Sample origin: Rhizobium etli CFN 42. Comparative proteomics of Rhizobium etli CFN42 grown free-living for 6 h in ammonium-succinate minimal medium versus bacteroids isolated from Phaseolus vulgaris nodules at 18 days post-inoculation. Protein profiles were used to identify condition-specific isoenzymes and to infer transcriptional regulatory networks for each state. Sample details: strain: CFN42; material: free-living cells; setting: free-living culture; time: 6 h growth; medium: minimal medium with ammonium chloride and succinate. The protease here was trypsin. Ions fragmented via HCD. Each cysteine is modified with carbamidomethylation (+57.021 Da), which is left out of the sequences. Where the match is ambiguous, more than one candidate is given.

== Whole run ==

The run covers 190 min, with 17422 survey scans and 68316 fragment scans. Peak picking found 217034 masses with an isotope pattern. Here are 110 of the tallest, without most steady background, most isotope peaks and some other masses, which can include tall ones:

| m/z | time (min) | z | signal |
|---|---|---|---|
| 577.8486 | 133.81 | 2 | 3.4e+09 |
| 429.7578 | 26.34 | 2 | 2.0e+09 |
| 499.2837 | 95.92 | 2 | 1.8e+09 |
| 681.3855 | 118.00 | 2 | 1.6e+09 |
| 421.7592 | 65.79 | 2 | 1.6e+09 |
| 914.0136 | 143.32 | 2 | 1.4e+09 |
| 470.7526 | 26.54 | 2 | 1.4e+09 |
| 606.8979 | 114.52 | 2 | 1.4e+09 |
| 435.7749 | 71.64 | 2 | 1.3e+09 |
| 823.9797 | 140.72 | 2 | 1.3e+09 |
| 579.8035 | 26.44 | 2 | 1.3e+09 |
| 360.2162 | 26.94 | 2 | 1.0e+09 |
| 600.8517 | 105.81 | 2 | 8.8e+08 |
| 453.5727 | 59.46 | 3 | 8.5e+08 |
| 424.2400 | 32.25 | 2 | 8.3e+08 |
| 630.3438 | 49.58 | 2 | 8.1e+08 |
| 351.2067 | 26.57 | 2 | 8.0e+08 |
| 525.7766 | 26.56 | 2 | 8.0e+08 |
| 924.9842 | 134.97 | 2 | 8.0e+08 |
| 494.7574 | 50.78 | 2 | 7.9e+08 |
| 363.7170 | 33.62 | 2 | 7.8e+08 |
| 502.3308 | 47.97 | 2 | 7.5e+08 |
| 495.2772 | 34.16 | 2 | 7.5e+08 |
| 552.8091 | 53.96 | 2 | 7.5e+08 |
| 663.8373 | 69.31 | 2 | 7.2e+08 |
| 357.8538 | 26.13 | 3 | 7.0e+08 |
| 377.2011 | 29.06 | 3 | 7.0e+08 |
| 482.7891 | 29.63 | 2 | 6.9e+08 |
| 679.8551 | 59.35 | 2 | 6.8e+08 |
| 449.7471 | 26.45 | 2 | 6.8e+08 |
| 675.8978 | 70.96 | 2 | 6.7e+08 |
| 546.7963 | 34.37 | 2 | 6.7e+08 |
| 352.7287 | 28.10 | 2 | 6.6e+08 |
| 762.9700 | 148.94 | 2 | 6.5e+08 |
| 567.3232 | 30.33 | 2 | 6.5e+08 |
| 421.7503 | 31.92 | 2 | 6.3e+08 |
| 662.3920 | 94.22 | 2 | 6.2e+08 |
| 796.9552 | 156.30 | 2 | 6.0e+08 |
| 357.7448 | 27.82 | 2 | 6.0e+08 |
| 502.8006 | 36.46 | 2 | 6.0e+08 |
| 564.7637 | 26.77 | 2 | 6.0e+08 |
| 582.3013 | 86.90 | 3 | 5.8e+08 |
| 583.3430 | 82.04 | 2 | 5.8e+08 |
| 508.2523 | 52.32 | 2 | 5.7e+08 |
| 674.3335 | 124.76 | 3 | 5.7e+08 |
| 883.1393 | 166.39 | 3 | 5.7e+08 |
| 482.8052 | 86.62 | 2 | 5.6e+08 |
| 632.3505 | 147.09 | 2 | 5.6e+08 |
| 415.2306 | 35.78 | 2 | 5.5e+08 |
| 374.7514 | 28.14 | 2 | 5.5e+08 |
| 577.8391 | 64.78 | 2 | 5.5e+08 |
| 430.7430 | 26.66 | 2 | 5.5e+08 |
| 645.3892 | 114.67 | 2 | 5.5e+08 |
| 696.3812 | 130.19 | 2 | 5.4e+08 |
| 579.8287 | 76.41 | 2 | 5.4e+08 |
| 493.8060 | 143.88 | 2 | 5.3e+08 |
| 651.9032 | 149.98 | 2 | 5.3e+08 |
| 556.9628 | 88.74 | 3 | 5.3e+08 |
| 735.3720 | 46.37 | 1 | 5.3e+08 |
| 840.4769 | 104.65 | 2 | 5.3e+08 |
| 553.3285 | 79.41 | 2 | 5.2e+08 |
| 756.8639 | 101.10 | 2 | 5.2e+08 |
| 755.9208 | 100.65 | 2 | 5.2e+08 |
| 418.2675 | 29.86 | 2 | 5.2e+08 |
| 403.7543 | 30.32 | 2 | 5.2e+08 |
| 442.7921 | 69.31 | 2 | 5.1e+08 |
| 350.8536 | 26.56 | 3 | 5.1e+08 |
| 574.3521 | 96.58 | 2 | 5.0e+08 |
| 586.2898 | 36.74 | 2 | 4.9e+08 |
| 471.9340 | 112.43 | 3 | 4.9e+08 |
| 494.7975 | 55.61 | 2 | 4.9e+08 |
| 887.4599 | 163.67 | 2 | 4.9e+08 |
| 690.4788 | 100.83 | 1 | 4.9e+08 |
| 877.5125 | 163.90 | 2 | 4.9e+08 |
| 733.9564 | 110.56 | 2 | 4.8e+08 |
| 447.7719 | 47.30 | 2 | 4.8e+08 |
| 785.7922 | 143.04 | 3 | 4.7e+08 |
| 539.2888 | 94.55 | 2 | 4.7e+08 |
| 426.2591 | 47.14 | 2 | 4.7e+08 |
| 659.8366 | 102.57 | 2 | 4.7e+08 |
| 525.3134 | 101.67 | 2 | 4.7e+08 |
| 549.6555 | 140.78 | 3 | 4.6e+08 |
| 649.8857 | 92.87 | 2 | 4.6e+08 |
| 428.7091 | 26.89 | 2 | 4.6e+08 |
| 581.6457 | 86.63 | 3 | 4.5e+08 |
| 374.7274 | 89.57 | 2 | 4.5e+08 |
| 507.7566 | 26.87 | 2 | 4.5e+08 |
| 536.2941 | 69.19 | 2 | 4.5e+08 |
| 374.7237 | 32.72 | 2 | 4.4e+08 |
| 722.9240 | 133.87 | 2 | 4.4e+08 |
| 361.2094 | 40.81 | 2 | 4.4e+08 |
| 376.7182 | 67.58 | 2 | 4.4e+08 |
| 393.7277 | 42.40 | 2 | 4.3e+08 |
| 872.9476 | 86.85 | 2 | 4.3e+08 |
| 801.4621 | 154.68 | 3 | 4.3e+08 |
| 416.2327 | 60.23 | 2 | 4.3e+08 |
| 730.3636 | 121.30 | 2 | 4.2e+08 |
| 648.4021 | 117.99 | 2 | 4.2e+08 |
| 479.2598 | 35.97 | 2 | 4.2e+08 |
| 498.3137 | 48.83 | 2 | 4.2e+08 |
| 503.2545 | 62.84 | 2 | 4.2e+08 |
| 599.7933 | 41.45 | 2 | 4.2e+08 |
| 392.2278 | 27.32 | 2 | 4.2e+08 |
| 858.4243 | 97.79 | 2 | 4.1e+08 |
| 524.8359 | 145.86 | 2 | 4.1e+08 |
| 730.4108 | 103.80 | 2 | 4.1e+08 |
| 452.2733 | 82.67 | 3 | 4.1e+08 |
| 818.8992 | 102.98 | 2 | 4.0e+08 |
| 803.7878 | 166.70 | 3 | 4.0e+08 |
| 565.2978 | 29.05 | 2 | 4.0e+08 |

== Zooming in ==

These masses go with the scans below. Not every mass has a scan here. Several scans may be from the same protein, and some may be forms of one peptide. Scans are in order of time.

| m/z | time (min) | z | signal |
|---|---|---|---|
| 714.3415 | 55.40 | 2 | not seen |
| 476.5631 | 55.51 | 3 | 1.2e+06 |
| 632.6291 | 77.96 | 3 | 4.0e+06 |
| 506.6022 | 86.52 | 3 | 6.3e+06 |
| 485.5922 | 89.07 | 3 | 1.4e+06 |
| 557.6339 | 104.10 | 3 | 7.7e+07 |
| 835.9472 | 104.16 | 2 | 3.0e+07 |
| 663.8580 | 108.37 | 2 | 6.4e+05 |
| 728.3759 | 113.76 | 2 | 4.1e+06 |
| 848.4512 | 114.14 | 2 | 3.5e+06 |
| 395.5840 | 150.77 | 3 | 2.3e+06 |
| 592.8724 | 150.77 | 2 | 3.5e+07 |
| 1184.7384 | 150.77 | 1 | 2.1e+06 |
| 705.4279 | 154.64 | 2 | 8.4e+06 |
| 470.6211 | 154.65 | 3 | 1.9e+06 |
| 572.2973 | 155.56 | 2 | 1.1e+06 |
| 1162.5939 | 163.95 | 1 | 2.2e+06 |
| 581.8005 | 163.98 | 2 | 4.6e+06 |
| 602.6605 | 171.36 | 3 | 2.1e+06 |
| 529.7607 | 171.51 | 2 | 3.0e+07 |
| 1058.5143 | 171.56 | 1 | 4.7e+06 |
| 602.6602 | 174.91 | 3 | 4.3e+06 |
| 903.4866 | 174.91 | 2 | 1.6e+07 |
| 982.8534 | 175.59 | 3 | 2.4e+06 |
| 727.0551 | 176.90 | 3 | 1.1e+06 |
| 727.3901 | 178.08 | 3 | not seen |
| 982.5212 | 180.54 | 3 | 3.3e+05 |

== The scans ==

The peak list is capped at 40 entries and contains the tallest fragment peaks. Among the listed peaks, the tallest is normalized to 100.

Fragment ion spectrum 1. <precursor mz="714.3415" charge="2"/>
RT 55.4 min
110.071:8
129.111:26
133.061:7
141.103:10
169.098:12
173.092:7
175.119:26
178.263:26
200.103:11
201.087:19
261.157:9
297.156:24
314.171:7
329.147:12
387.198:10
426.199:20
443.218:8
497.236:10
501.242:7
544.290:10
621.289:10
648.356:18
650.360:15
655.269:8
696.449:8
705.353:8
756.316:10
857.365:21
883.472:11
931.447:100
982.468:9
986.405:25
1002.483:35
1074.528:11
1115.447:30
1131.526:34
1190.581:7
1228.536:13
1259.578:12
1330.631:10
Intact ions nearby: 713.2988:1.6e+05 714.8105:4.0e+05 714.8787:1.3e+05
Peptide matches:
1. PAQEAPEYVHMR, very high
What each peak is: y7 at 931.447 | y8 at 1002.483 | y9 at 1131.526 | y1 at 175.119 | b3 at 297.156 | b4 at 426.199 | internal EA at 201.087 | b2 at 169.098 | internal AQE at 329.147 | y10 at 1259.578 | internal AQ at 200.103 | a2 at 141.103 | y10-H2O²⁺ at 621.289 | b5 at 497.236 | y11 at 1330.631 | y5 at 705.353 | Imm-H at 110.071 | y3 at 443.218 | internal EA-CO at 173.092

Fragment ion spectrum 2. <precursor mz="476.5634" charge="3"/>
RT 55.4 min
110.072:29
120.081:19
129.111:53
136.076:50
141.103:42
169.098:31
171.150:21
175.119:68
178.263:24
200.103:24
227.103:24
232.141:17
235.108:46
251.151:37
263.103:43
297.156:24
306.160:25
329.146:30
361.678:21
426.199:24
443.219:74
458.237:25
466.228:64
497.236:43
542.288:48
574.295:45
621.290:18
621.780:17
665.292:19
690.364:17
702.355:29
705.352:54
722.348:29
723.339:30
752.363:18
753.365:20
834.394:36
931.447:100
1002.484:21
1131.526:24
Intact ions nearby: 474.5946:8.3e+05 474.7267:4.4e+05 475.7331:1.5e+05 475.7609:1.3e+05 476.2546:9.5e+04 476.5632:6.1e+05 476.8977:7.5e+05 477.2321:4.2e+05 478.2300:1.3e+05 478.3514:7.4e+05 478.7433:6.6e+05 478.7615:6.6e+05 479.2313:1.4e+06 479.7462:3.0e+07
The same neutral mass as scan 1, at another charge and at about the same time. Shared peaks include that scan's b4, b5, y1, y3, y5, y7, y8 and y9.
Peptide matches:
1. PAQEAPEYVHMR, very high
What each peak is: y7 at 931.447 | y3 at 443.219 | y1 at 175.119 | y7²⁺ at 466.228 | y5 at 705.352 | Imm-Y at 136.076 | y4 at 542.288 | b5 at 497.236 | a2 at 141.103 | y6 at 834.394 | b2 at 169.098 | internal AQE at 329.146 | b7 at 723.339 | Imm-H at 110.072 | y2 at 306.160 | b4 at 426.199 | b3 at 297.156 | y9 at 1131.526 | internal PE at 227.103 | internal AQ at 200.103 | y8 at 1002.484 | y10-H2O²⁺ at 621.290 | y10-NH3²⁺ at 621.780

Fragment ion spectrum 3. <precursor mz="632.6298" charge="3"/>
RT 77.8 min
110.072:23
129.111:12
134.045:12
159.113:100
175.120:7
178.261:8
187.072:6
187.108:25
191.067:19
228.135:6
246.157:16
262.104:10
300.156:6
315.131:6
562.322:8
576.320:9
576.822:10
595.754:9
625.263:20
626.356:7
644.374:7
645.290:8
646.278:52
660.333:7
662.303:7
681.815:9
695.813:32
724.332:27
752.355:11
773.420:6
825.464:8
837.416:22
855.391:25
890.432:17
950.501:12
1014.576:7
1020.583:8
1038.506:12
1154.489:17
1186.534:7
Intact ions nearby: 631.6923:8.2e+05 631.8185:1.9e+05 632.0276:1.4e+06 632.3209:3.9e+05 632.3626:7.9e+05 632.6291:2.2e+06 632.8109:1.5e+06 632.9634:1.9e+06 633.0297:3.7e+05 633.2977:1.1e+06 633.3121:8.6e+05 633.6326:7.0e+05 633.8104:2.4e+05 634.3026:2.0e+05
Peptide matches:
1. SVTGEVHHADSGYHVIGM, low
What each peak is: a2 at 159.113 | y16²⁺ at 855.391 | b2 at 187.108 | Imm-H at 110.072 | y11 at 1186.534 | y12²⁺ at 662.303

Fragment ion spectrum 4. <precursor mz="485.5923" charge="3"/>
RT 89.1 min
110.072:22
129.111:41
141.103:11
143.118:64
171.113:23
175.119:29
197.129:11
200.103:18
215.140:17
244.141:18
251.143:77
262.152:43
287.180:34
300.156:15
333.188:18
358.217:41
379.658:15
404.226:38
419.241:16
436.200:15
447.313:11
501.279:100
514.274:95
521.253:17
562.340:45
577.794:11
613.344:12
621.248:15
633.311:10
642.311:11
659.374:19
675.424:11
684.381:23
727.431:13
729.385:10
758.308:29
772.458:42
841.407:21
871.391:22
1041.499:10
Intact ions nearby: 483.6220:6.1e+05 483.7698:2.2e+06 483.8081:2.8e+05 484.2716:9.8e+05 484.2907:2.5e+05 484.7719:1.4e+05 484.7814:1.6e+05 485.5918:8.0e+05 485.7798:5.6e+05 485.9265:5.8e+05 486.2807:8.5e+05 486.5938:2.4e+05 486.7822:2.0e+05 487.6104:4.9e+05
Peptide matches:
1. AGIGVDNVDIPAASR, very high
What each peak is: y5 at 501.279 | y5²⁺ at 251.143 | y2 at 262.152 | y4 at 404.226 | y1 at 175.119 | b9 at 841.407 | y2-H2O at 244.141 | y3 at 333.188 | y7 at 729.385

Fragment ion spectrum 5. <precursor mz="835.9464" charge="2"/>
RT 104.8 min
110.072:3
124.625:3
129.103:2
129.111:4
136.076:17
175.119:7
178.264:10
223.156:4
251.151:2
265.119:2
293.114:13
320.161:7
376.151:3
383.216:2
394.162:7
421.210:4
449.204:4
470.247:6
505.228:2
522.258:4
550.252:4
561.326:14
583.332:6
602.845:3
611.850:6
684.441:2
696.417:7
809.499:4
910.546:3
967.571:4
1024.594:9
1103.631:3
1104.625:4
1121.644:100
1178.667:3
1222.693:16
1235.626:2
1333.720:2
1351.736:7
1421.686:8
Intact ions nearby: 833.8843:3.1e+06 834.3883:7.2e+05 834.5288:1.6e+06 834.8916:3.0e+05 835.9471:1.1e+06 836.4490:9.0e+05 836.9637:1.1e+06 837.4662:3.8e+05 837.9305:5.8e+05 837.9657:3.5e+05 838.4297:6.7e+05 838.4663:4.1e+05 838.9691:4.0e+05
Peptide matches:
1. GVYETPGGTILLSAHR, very high
What each peak is: y11 at 1121.644 | Imm-Y at 136.076 | y12 at 1222.693 | y11²⁺ at 561.326 | internal YE at 293.114 | y10 at 1024.594 | internal YET at 394.162 | y6 at 696.417 | y13 at 1351.736 | b3 at 320.161 | y1 at 175.119 | y4 at 470.247 | y12²⁺ at 611.850 | y5 at 583.332 | y9 at 967.571 | a5 at 522.258 | y11-NH3 at 1104.625 | b4 at 449.204 | b5 at 550.252 | y7 at 809.499 | a4 at 421.210 | y11-H2O at 1103.631 | y12-H2O²⁺ at 602.845 | y8 at 910.546 | Imm-H at 110.072 | internal YET-H2O at 376.151 | internal YE-CO at 265.119 | y3 at 383.216 | a2 at 129.103 | y13-H2O at 1333.720

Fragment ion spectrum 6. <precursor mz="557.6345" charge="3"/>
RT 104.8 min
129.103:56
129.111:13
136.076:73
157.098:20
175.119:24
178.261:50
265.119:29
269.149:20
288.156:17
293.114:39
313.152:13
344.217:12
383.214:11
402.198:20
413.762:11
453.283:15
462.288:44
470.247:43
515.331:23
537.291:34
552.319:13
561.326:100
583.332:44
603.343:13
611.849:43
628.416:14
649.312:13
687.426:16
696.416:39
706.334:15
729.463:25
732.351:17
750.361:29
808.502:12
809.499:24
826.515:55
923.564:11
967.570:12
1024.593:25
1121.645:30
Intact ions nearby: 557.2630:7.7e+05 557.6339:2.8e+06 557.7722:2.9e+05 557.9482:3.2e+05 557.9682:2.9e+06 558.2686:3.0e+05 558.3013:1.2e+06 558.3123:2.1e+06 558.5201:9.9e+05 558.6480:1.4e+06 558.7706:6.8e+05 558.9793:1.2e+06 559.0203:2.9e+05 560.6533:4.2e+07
The same neutral mass as scan 5, at another charge and at about the same time. The peaks in common include that scan's y5, y6, y7, y9, y10, y11, y11²⁺ and y12²⁺.
Peptide matches:
1. GVYETPGGTILLSAHR, very high
What each peak is: y11²⁺ at 561.326 | Imm-Y at 136.076 | a2 at 129.103 | y5 at 583.332 | y4 at 470.247 | y12²⁺ at 611.849 | internal YE at 293.114 | y6 at 696.416 | y11 at 1121.645 | internal YE-CO at 265.119 | y10 at 1024.593 | y7 at 809.499 | y1 at 175.119 | b2 at 157.098 | y11-H2O²⁺ at 552.319 | internal TPGG at 313.152 | y9 at 967.570 | y3 at 383.214

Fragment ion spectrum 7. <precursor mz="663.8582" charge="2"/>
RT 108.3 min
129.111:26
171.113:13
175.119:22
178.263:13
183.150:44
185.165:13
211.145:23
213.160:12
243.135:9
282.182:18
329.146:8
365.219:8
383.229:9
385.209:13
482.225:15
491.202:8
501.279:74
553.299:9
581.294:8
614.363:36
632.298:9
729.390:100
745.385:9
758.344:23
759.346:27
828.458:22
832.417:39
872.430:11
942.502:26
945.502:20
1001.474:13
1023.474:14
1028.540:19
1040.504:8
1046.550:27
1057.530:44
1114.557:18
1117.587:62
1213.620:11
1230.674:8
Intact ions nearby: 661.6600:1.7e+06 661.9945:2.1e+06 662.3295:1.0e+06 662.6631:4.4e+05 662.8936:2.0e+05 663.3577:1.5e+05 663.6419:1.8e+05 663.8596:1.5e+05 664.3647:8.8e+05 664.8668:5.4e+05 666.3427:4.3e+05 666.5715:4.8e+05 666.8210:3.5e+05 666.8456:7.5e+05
Against scan 4, this peptide measures about 128.05 Da lighter. Recurring here: that scan's y1, y5 and y7.
Peptide matches:
1. IGVDNVDIPAASR, very high
What each peak is: y7 at 729.390 | y5 at 501.279 | internal IP-CO at 183.150 | y10 at 1057.530 | y6 at 614.363 | y9 at 942.502 | internal IP at 211.145 | y8 at 828.458 | y1 at 175.119 | internal IPA at 282.182 | b5-NH3 at 482.225 | b4 at 385.209 | b2 at 171.113 | y12 at 1213.620 | internal VDN at 329.146 | y10-NH3 at 1040.504 | b6-NH3 at 581.294

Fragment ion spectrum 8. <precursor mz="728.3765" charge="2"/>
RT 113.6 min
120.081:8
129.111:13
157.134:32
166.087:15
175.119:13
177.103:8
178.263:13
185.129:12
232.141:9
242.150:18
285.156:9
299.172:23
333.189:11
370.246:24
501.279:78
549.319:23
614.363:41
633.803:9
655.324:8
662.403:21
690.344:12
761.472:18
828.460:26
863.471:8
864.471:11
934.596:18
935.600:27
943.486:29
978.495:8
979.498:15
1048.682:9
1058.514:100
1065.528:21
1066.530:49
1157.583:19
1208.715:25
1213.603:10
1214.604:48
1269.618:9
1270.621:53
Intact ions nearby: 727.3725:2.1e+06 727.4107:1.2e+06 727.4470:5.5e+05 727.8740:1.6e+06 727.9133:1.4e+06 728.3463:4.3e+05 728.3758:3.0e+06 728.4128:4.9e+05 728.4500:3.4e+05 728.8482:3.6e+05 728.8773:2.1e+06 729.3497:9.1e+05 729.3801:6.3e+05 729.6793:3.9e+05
Compared with scan 4, this peptide measures about 0.98 Da heavier. The peaks in common include scan 4's y1, y3 and y5.
Peptide matches:
1. AGIGVDN(+0.98)VDIPAASR, very high
What each peak is: y10 at 1058.514 | y5 at 501.279 | y12 at 1214.604 | y6 at 614.363 | y9 at 943.486 | y8 at 828.460 | b4 at 299.172 | y11 at 1157.583 | b3 at 242.150 | y1 at 175.119 | y3 at 333.189

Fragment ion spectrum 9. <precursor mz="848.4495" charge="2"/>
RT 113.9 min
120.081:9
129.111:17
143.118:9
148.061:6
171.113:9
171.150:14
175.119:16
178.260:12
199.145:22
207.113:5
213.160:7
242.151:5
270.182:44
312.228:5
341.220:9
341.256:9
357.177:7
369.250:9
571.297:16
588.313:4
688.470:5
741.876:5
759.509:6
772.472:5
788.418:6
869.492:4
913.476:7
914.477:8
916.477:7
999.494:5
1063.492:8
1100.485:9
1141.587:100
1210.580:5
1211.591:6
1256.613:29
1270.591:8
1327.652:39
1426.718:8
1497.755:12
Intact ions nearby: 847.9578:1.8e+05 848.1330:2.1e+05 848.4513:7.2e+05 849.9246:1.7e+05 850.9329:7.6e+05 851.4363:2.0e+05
Peptide matches:
1. VVAVADPQQEEELIR, very high
What each peak is: y9 at 1141.587 | b3 at 270.182 | y11 at 1327.652 | y10 at 1256.613 | b2 at 199.145 | y9²⁺ at 571.297 | y1 at 175.119 | a2 at 171.150 | y13 at 1497.755 | b4 at 369.250 | internal VAVA at 341.220 | internal VA at 171.113 | a4 at 341.256 | internal VA-CO at 143.118 | y12 at 1426.718 | y7 at 916.477 | internal AVAD at 357.177 | y6 at 788.418 | internal AVA at 242.151

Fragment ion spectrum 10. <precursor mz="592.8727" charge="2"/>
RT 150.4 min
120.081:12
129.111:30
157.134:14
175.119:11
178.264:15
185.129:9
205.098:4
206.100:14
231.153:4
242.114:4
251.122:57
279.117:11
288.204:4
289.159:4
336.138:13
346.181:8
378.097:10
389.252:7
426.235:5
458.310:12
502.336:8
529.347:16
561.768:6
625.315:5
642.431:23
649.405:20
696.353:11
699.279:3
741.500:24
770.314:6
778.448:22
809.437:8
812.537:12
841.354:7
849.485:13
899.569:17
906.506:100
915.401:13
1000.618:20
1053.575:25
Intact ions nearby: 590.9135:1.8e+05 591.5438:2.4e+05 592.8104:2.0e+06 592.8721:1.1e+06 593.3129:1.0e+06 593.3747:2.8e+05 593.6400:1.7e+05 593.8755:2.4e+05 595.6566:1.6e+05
Peptide matches:
1. ALTSAVLAGLIR, very high
What each peak is: y7 at 741.500 | y6 at 642.431 | y10 at 1000.618 | y9 at 899.569 | y5 at 529.347 | a2 at 157.134 | y8 at 812.537 | y4 at 458.310 | y1 at 175.119 | b2 at 185.129 | b5-H2O at 426.235 | y2 at 288.204

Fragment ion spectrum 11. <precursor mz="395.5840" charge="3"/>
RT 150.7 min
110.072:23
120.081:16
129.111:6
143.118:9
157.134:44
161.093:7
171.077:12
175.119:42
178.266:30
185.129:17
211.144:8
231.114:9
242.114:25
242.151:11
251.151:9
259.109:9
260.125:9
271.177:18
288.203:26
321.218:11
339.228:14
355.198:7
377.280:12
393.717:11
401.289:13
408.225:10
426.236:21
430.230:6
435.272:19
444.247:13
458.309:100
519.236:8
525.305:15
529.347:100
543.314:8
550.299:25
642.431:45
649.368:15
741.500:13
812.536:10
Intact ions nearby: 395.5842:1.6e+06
Same neutral mass as scan 10, at another charge and at about the same time. The peaks in common include scan 10's b2, y1, y2, y4, y5, y6, y7 and y8.
Peptide matches:
1. ALTSAVLAGLIR, very high
What each peak is: y4 at 458.309 | y5 at 529.347 | y6 at 642.431 | a2 at 157.134 | y1 at 175.119 | y2 at 288.203 | internal TSA-H2O at 242.114 | b5-H2O at 426.236 | y2-NH3 at 271.177 | b2 at 185.129 | b6-H2O at 525.305 | b5 at 444.247 | y7 at 741.500 | y3 at 401.289 | internal LAG at 242.151 | y8 at 812.536 | internal TSA at 260.125 | b6 at 543.314 | b4-H2O at 355.198

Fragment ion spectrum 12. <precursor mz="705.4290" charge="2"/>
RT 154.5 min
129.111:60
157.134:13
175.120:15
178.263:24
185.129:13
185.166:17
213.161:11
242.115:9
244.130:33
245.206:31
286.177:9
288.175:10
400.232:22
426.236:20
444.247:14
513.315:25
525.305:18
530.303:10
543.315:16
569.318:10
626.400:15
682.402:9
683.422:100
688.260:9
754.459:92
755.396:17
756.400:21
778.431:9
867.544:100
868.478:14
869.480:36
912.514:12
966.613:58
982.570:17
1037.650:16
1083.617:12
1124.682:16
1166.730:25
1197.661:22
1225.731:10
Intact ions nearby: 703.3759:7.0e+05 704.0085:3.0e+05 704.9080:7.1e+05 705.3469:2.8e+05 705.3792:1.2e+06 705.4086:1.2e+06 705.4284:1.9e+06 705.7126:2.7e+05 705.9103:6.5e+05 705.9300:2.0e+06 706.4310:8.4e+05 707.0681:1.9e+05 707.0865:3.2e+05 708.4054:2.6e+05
Against scan 10, this peptide measures about 225.11 Da heavier. Shared peaks include scan 10's b2. Shifted by that mass: that scan's y1 to 400.232 (y3 here), y2 to 513.315 (y4 here), y4 to 683.422 (y6 here), y5 to 754.459 (y7 here), y6 to 867.544 (y8 here).
Peptide matches:
1. ALTSAVLAGLIRPQ, very high
What each peak is: y6 at 683.422 | y8 at 867.544 | y7 at 754.459 | y9 at 966.613 | y2 at 244.130 | y4 at 513.315 | b12 at 1166.730 | y3 at 400.232 | b5-H2O at 426.236 | b6-H2O at 525.305 | internal VL-CO at 185.166 | b6 at 543.315 | y11 at 1124.682 | y10 at 1037.650 | y5 at 626.400 | b5 at 444.247 | a2 at 157.134 | b2 at 185.129 | internal VL at 213.161 | y12 at 1225.731 | b3 at 286.177

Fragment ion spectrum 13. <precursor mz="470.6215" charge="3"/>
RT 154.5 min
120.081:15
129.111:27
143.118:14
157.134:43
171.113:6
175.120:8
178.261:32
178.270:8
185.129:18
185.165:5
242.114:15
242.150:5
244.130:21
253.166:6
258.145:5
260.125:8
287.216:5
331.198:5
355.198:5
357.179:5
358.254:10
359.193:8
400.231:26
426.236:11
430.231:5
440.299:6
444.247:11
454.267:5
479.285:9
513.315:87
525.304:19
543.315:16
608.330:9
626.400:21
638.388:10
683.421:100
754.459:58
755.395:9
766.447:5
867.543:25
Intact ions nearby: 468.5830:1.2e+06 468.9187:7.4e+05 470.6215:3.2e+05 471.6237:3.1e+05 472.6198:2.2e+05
Same neutral mass as scan 12, in a different charge state and at about the same time. Shared peaks include that scan's b6, y2, y3, y4, y5, y6, y7 and y8.
Peptide matches:
1. ALTSAVLAGLIRPQ, very high
What each peak is: y6 at 683.421 | y4 at 513.315 | y7 at 754.459 | a2 at 157.134 | y3 at 400.231 | y8 at 867.543 | y5 at 626.400 | y2 at 244.130 | b6-H2O at 525.304 | b2 at 185.129 | b6 at 543.315 | internal TSA-H2O at 242.114 | internal AV-CO at 143.118 | b5 at 444.247 | b5-H2O at 426.236 | b7-H2O at 638.388 | internal TSAV at 359.193 | internal TSA at 260.125 | internal AV at 171.113 | internal GLIR at 440.299 | internal SAV at 258.145 | b9-H2O at 766.447 | internal LAG at 242.150 | b4-H2O at 355.198

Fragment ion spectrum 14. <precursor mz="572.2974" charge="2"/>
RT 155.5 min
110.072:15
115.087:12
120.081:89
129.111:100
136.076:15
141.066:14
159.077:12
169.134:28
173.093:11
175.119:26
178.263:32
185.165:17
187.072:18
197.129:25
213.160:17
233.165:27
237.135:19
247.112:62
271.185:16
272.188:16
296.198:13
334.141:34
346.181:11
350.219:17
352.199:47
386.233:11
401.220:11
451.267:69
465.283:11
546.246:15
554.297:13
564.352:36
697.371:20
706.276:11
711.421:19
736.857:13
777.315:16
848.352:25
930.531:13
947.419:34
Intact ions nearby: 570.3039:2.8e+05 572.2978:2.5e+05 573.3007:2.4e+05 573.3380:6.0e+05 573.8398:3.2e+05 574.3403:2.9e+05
Peptide matches:
1. ADFITLHVPM, very high
What each peak is: Imm-F at 120.081 | internal TLHV at 451.267 | y2 at 247.112 | internal TLH at 352.199 | b3 at 334.141 | y6 at 697.371 | b2 at 187.072 | internal LHV at 350.219 | Imm-H at 110.072 | a2 at 159.077 | internal ITLH at 465.283 | y3 at 346.181

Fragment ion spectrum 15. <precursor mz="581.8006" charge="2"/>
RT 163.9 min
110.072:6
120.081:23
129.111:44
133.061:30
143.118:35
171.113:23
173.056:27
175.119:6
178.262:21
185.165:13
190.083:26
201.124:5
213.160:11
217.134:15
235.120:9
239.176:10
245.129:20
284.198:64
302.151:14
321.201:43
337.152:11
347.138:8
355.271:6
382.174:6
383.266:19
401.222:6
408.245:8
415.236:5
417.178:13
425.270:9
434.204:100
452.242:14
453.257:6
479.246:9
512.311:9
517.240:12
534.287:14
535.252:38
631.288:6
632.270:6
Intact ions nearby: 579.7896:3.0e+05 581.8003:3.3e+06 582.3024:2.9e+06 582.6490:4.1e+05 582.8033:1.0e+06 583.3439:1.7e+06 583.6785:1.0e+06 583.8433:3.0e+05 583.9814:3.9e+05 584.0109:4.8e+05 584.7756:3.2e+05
Peptide matches:
1. GIIVMNTPFGN, very high
What each peak is: y4 at 434.204 | b3 at 284.198 | y5 at 535.252 | a2 at 143.118 | y1 at 133.061 | y2-NH3 at 173.056 | y2 at 190.083 | b2 at 171.113 | Imm-F at 120.081 | internal PF at 245.129 | b4 at 383.266 | internal PF-CO at 217.134 | internal PFG at 302.151 | y4-NH3 at 417.178 | internal IV-CO at 185.165 | y5-H2O at 517.240 | y3 at 337.152 | internal IV at 213.160 | internal MNT at 347.138 | y6-NH3 at 632.270 | y6-H2O at 631.288 | a4 at 355.271

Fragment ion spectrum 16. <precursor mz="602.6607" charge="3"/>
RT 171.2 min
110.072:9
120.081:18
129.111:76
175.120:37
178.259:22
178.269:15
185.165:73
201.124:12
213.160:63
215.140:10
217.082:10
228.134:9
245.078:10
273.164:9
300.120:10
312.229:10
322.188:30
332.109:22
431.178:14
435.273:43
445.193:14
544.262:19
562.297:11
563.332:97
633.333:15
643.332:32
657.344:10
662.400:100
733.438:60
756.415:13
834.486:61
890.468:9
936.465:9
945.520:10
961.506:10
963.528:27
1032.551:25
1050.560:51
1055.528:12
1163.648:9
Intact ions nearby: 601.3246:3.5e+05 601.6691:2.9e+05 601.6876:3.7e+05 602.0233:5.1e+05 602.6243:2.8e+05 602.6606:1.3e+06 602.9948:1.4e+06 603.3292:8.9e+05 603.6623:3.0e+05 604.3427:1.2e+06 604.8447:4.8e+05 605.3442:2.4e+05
Peptide matches:
1. VLVSDELSETAVQIFR, very high
What each peak is: y5 at 662.400 | y4 at 563.332 | a2 at 185.165 | b2 at 213.160 | y7 at 834.486 | y6 at 733.438 | y9 at 1050.560 | y3 at 435.273 | y1 at 175.120 | b6 at 643.332 | y2 at 322.188 | y8 at 963.528 | y9-H2O at 1032.551 | internal SDE at 332.109 | Imm-F at 120.081 | internal SDEL at 445.193 | internal VSDE at 431.178 | b7 at 756.415 | b10-H2O at 1055.528 | internal LS at 201.124 | y8-H2O at 945.520 | b3 at 312.229 | internal SE at 217.082 | internal DE at 245.078 | y10 at 1163.648 | internal VQ at 228.134

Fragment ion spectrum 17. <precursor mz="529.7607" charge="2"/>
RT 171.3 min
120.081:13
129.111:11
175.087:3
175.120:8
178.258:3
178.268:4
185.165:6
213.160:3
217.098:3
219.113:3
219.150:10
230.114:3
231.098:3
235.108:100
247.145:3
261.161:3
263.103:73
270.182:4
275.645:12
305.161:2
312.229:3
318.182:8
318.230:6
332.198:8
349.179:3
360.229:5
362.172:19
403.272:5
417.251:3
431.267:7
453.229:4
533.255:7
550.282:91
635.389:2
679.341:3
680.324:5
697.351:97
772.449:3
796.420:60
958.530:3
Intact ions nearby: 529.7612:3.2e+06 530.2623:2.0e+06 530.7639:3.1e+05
Peptide matches:
1. DFVFPMFR, very high
What each peak is: a2 at 235.108 | y5 at 697.351 | y4 at 550.282 | b2 at 263.103 | y6 at 796.420 | b3 at 362.172 | Imm-F at 120.081 | y4²⁺ at 275.645 | internal FV-CO at 219.150 | y1 at 175.120 | y4-NH3 at 533.255 | y5-NH3 at 680.324 | y3 at 453.229 | internal FV at 247.145 | y5²⁺ at 349.179 | y2-NH3 at 305.161

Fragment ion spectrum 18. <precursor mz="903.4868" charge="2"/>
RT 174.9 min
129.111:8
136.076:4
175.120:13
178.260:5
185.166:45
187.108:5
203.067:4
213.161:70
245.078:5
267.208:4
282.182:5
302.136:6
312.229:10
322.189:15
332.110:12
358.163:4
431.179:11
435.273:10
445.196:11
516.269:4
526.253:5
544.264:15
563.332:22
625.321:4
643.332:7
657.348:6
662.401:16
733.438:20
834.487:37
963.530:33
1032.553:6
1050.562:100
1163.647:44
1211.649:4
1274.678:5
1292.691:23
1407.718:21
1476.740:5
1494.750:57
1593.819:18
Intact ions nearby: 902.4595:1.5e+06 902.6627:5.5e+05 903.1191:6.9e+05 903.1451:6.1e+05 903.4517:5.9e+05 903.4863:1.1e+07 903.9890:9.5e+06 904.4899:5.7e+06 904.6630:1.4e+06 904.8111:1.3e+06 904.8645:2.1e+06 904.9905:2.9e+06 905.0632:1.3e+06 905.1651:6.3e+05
The same neutral mass as scan 16, at another charge, but 4 min later. The peaks in common include that scan's y3, y4, y5, y6, y7, y8, y9 and y10.
Peptide matches:
1. VLVSDELSETAVQIFR, very high
What each peak is: y9 at 1050.562 | b2 at 213.161 | y13 at 1494.750 | a2 at 185.166 | y10 at 1163.647 | y7 at 834.487 | y8 at 963.530 | y11 at 1292.691 | y4 at 563.332 | y12 at 1407.718 | y6 at 733.438 | y14 at 1593.819 | y5 at 662.401 | y2 at 322.189 | y1 at 175.120 | internal SDE at 332.110 | internal SDEL at 445.196 | internal VSDE at 431.179 | y3 at 435.273 | b3 at 312.229 | b6 at 643.332 | y9-H2O at 1032.553 | internal VSD at 302.136 | internal VS at 187.108 | y13-H2O at 1476.740 | internal DE at 245.078 | y11-H2O at 1274.678 | internal DEL at 358.163 | b6-H2O at 625.321 | internal SD at 203.067

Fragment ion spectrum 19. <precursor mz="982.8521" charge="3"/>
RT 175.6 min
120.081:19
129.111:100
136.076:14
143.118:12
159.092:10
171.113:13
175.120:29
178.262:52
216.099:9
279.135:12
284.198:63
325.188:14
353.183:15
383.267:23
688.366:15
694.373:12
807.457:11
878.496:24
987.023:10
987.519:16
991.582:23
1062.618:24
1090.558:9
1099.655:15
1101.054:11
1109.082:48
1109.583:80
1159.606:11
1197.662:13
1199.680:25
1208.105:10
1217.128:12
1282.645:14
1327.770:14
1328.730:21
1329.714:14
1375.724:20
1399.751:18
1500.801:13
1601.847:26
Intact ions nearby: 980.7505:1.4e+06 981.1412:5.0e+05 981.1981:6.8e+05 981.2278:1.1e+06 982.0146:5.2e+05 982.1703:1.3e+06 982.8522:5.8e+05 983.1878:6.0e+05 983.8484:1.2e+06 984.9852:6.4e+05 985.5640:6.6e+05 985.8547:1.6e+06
Peptide matches:
1. GIIVMNTPFGNSITTAEHAIALMFAVAR selected as M+1, moderate
2. GIIVMN(+0.98)TPFGNSITTAEHAIALMFAVAR, very low
What each peak is under the best match: y21²⁺ iso1 at 1109.583 | b3 at 284.198 | y21²⁺ at 1109.082 | y1 at 175.120 | y15 at 1601.847 | y11 at 1199.680 | y8 at 878.496 | y10 at 1062.618 | y9 at 991.582 | b4 at 383.267 | y12 at 1328.730 | Imm-F at 120.081 | y13 at 1399.751 | y19²⁺ iso1 at 987.519 | b2 at 171.113 | y14 at 1500.801 | a2 at 143.118 | y6 at 694.373 | y7 at 807.457 | y22²⁺ at 1159.606 | y19²⁺ at 987.023 | y23-NH3²⁺ at 1208.105 | internal NT at 216.099

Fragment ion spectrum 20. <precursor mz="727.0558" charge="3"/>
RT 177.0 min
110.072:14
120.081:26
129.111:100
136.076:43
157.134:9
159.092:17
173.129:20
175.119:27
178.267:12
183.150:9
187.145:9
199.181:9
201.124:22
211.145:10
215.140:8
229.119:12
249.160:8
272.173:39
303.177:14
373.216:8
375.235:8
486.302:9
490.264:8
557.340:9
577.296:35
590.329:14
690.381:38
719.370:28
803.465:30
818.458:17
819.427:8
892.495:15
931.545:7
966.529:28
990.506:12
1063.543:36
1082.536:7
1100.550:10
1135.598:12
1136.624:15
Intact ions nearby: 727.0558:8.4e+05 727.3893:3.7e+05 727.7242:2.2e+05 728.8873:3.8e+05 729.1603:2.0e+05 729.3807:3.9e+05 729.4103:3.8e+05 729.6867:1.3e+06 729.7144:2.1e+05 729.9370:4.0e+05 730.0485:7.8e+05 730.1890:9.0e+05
Peptide matches:
1. TVTIEEVGDVGLYLLSDLSR, very high
What each peak is: Imm-Y at 136.076 | y6 at 690.381 | y5 at 577.296 | y7 at 803.465 | y8 at 966.529 | y1 at 175.119 | b2 at 201.124 | a2 at 173.129 | y10 at 1136.624 | b11 at 1100.550 | y3 at 375.235 | y4 at 490.264 | b11-H2O at 1082.536

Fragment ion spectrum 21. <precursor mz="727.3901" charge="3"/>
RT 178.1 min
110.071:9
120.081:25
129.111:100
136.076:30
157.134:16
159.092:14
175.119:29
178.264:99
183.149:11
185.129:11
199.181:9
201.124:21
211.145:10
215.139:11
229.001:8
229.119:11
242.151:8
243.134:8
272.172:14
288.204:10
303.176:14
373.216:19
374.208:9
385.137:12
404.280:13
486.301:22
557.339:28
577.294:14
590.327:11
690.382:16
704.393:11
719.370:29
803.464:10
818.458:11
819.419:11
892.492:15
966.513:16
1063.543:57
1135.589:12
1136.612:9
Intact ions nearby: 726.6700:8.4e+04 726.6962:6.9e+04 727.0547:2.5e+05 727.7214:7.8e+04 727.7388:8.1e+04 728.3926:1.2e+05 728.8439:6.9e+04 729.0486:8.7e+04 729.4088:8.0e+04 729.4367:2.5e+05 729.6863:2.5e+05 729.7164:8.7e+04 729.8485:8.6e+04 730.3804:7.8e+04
Peptide matches:
1. TVTIEEVGDVGLYLLSDLSR selected as M+1, high
What each peak is: Imm-Y at 136.076 | y1 at 175.119 | b2 at 201.124 | y6 at 690.382 | y5 at 577.294 | y7 at 803.464

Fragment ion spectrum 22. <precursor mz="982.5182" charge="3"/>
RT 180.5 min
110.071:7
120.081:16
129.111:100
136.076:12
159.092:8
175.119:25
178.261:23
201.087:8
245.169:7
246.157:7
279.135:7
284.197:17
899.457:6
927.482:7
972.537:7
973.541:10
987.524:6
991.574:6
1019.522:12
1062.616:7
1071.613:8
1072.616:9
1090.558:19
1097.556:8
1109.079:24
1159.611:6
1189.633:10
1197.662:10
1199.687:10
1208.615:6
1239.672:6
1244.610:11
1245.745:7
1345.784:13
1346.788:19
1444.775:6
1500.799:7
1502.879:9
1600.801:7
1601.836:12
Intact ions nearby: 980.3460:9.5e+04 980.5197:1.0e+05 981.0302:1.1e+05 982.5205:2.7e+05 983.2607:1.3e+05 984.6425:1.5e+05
Peptide matches:
1. GIIVMNTPFGNSITTAEHAIALMFAVAR, high
What each peak is: y1 at 175.119 | y21²⁺ at 1109.079 | b3 at 284.197 | Imm-F at 120.081 | y15 at 1601.836 | y11 at 1199.687 | b16-NH3 at 1600.801 | y14 at 1500.799 | Imm-H at 110.071 | y10 at 1062.616 | y2 at 246.157 | y22²⁺ at 1159.611 | y27²⁺ at 1444.775 | y9 at 991.574

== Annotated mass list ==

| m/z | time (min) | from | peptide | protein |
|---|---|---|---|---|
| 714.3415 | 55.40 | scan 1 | PAQEAPEYVHMR | argG |
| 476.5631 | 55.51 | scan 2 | PAQEAPEYVHMR | argG |
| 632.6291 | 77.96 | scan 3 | SVTGEVHHADSGYHVIGM (uncertain) | fabI2, if the peptide is right |
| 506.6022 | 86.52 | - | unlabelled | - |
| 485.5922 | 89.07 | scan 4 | AGIGVDNVDIPAASR | serA |
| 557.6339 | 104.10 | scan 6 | GVYETPGGTILLSAHR | argG |
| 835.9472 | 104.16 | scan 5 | GVYETPGGTILLSAHR | argG |
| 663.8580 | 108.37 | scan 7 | IGVDNVDIPAASR | serA |
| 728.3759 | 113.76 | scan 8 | AGIGVDN(+0.98)VDIPAASR | serA |
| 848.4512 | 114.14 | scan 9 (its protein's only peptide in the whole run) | VVAVADPQQEEELIR | pcaI (rests on one peptide) |
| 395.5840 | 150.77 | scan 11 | ALTSAVLAGLIR | serA |
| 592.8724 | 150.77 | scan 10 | ALTSAVLAGLIR | serA |
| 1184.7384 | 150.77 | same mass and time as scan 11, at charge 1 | ALTSAVLAGLIR | serA |
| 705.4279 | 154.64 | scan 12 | ALTSAVLAGLIRPQ | serA |
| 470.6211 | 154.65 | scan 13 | ALTSAVLAGLIRPQ | serA |
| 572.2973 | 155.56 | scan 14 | ADFITLHVPM | serA |
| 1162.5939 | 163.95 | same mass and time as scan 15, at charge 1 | GIIVMNTPFGN | serA |
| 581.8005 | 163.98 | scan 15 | GIIVMNTPFGN | serA |
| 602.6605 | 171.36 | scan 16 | VLVSDELSETAVQIFR | serA |
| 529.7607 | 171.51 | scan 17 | DFVFPMFR | argG |
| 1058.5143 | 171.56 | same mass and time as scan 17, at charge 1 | DFVFPMFR | argG |
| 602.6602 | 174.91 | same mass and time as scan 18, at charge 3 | VLVSDELSETAVQIFR | serA |
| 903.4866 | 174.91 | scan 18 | VLVSDELSETAVQIFR | serA |
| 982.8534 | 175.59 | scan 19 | GIIVMNTPFGNSITTAEHAIALMFAVAR selected as M+1 (uncertain) | serA |
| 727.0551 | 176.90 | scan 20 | TVTIEEVGDVGLYLLSDLSR | fabI2 |
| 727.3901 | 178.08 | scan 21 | TVTIEEVGDVGLYLLSDLSR selected as M+1 | fabI2 |
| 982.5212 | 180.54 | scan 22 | GIIVMNTPFGNSITTAEHAIALMFAVAR | serA |

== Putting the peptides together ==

- Scans 1, 2, 5, 6 and 17: 3 peptides of Argininosuccinate synthase (argG, Q2K3B7). These scans cover residues 75-82, 200-211 and 277-292 of its 407 residues.
- Scans 4, 7, 8, 10, 11, 12, 13, 14, 15, 16, 18, 19 and 22: 8 peptides of D-3-phosphoglycerate dehydrogenase (serA, Q2K4M6). These scans cover residues 5-20, 74-88, 90-117, 198-207 and 367-380 of its 531 residues.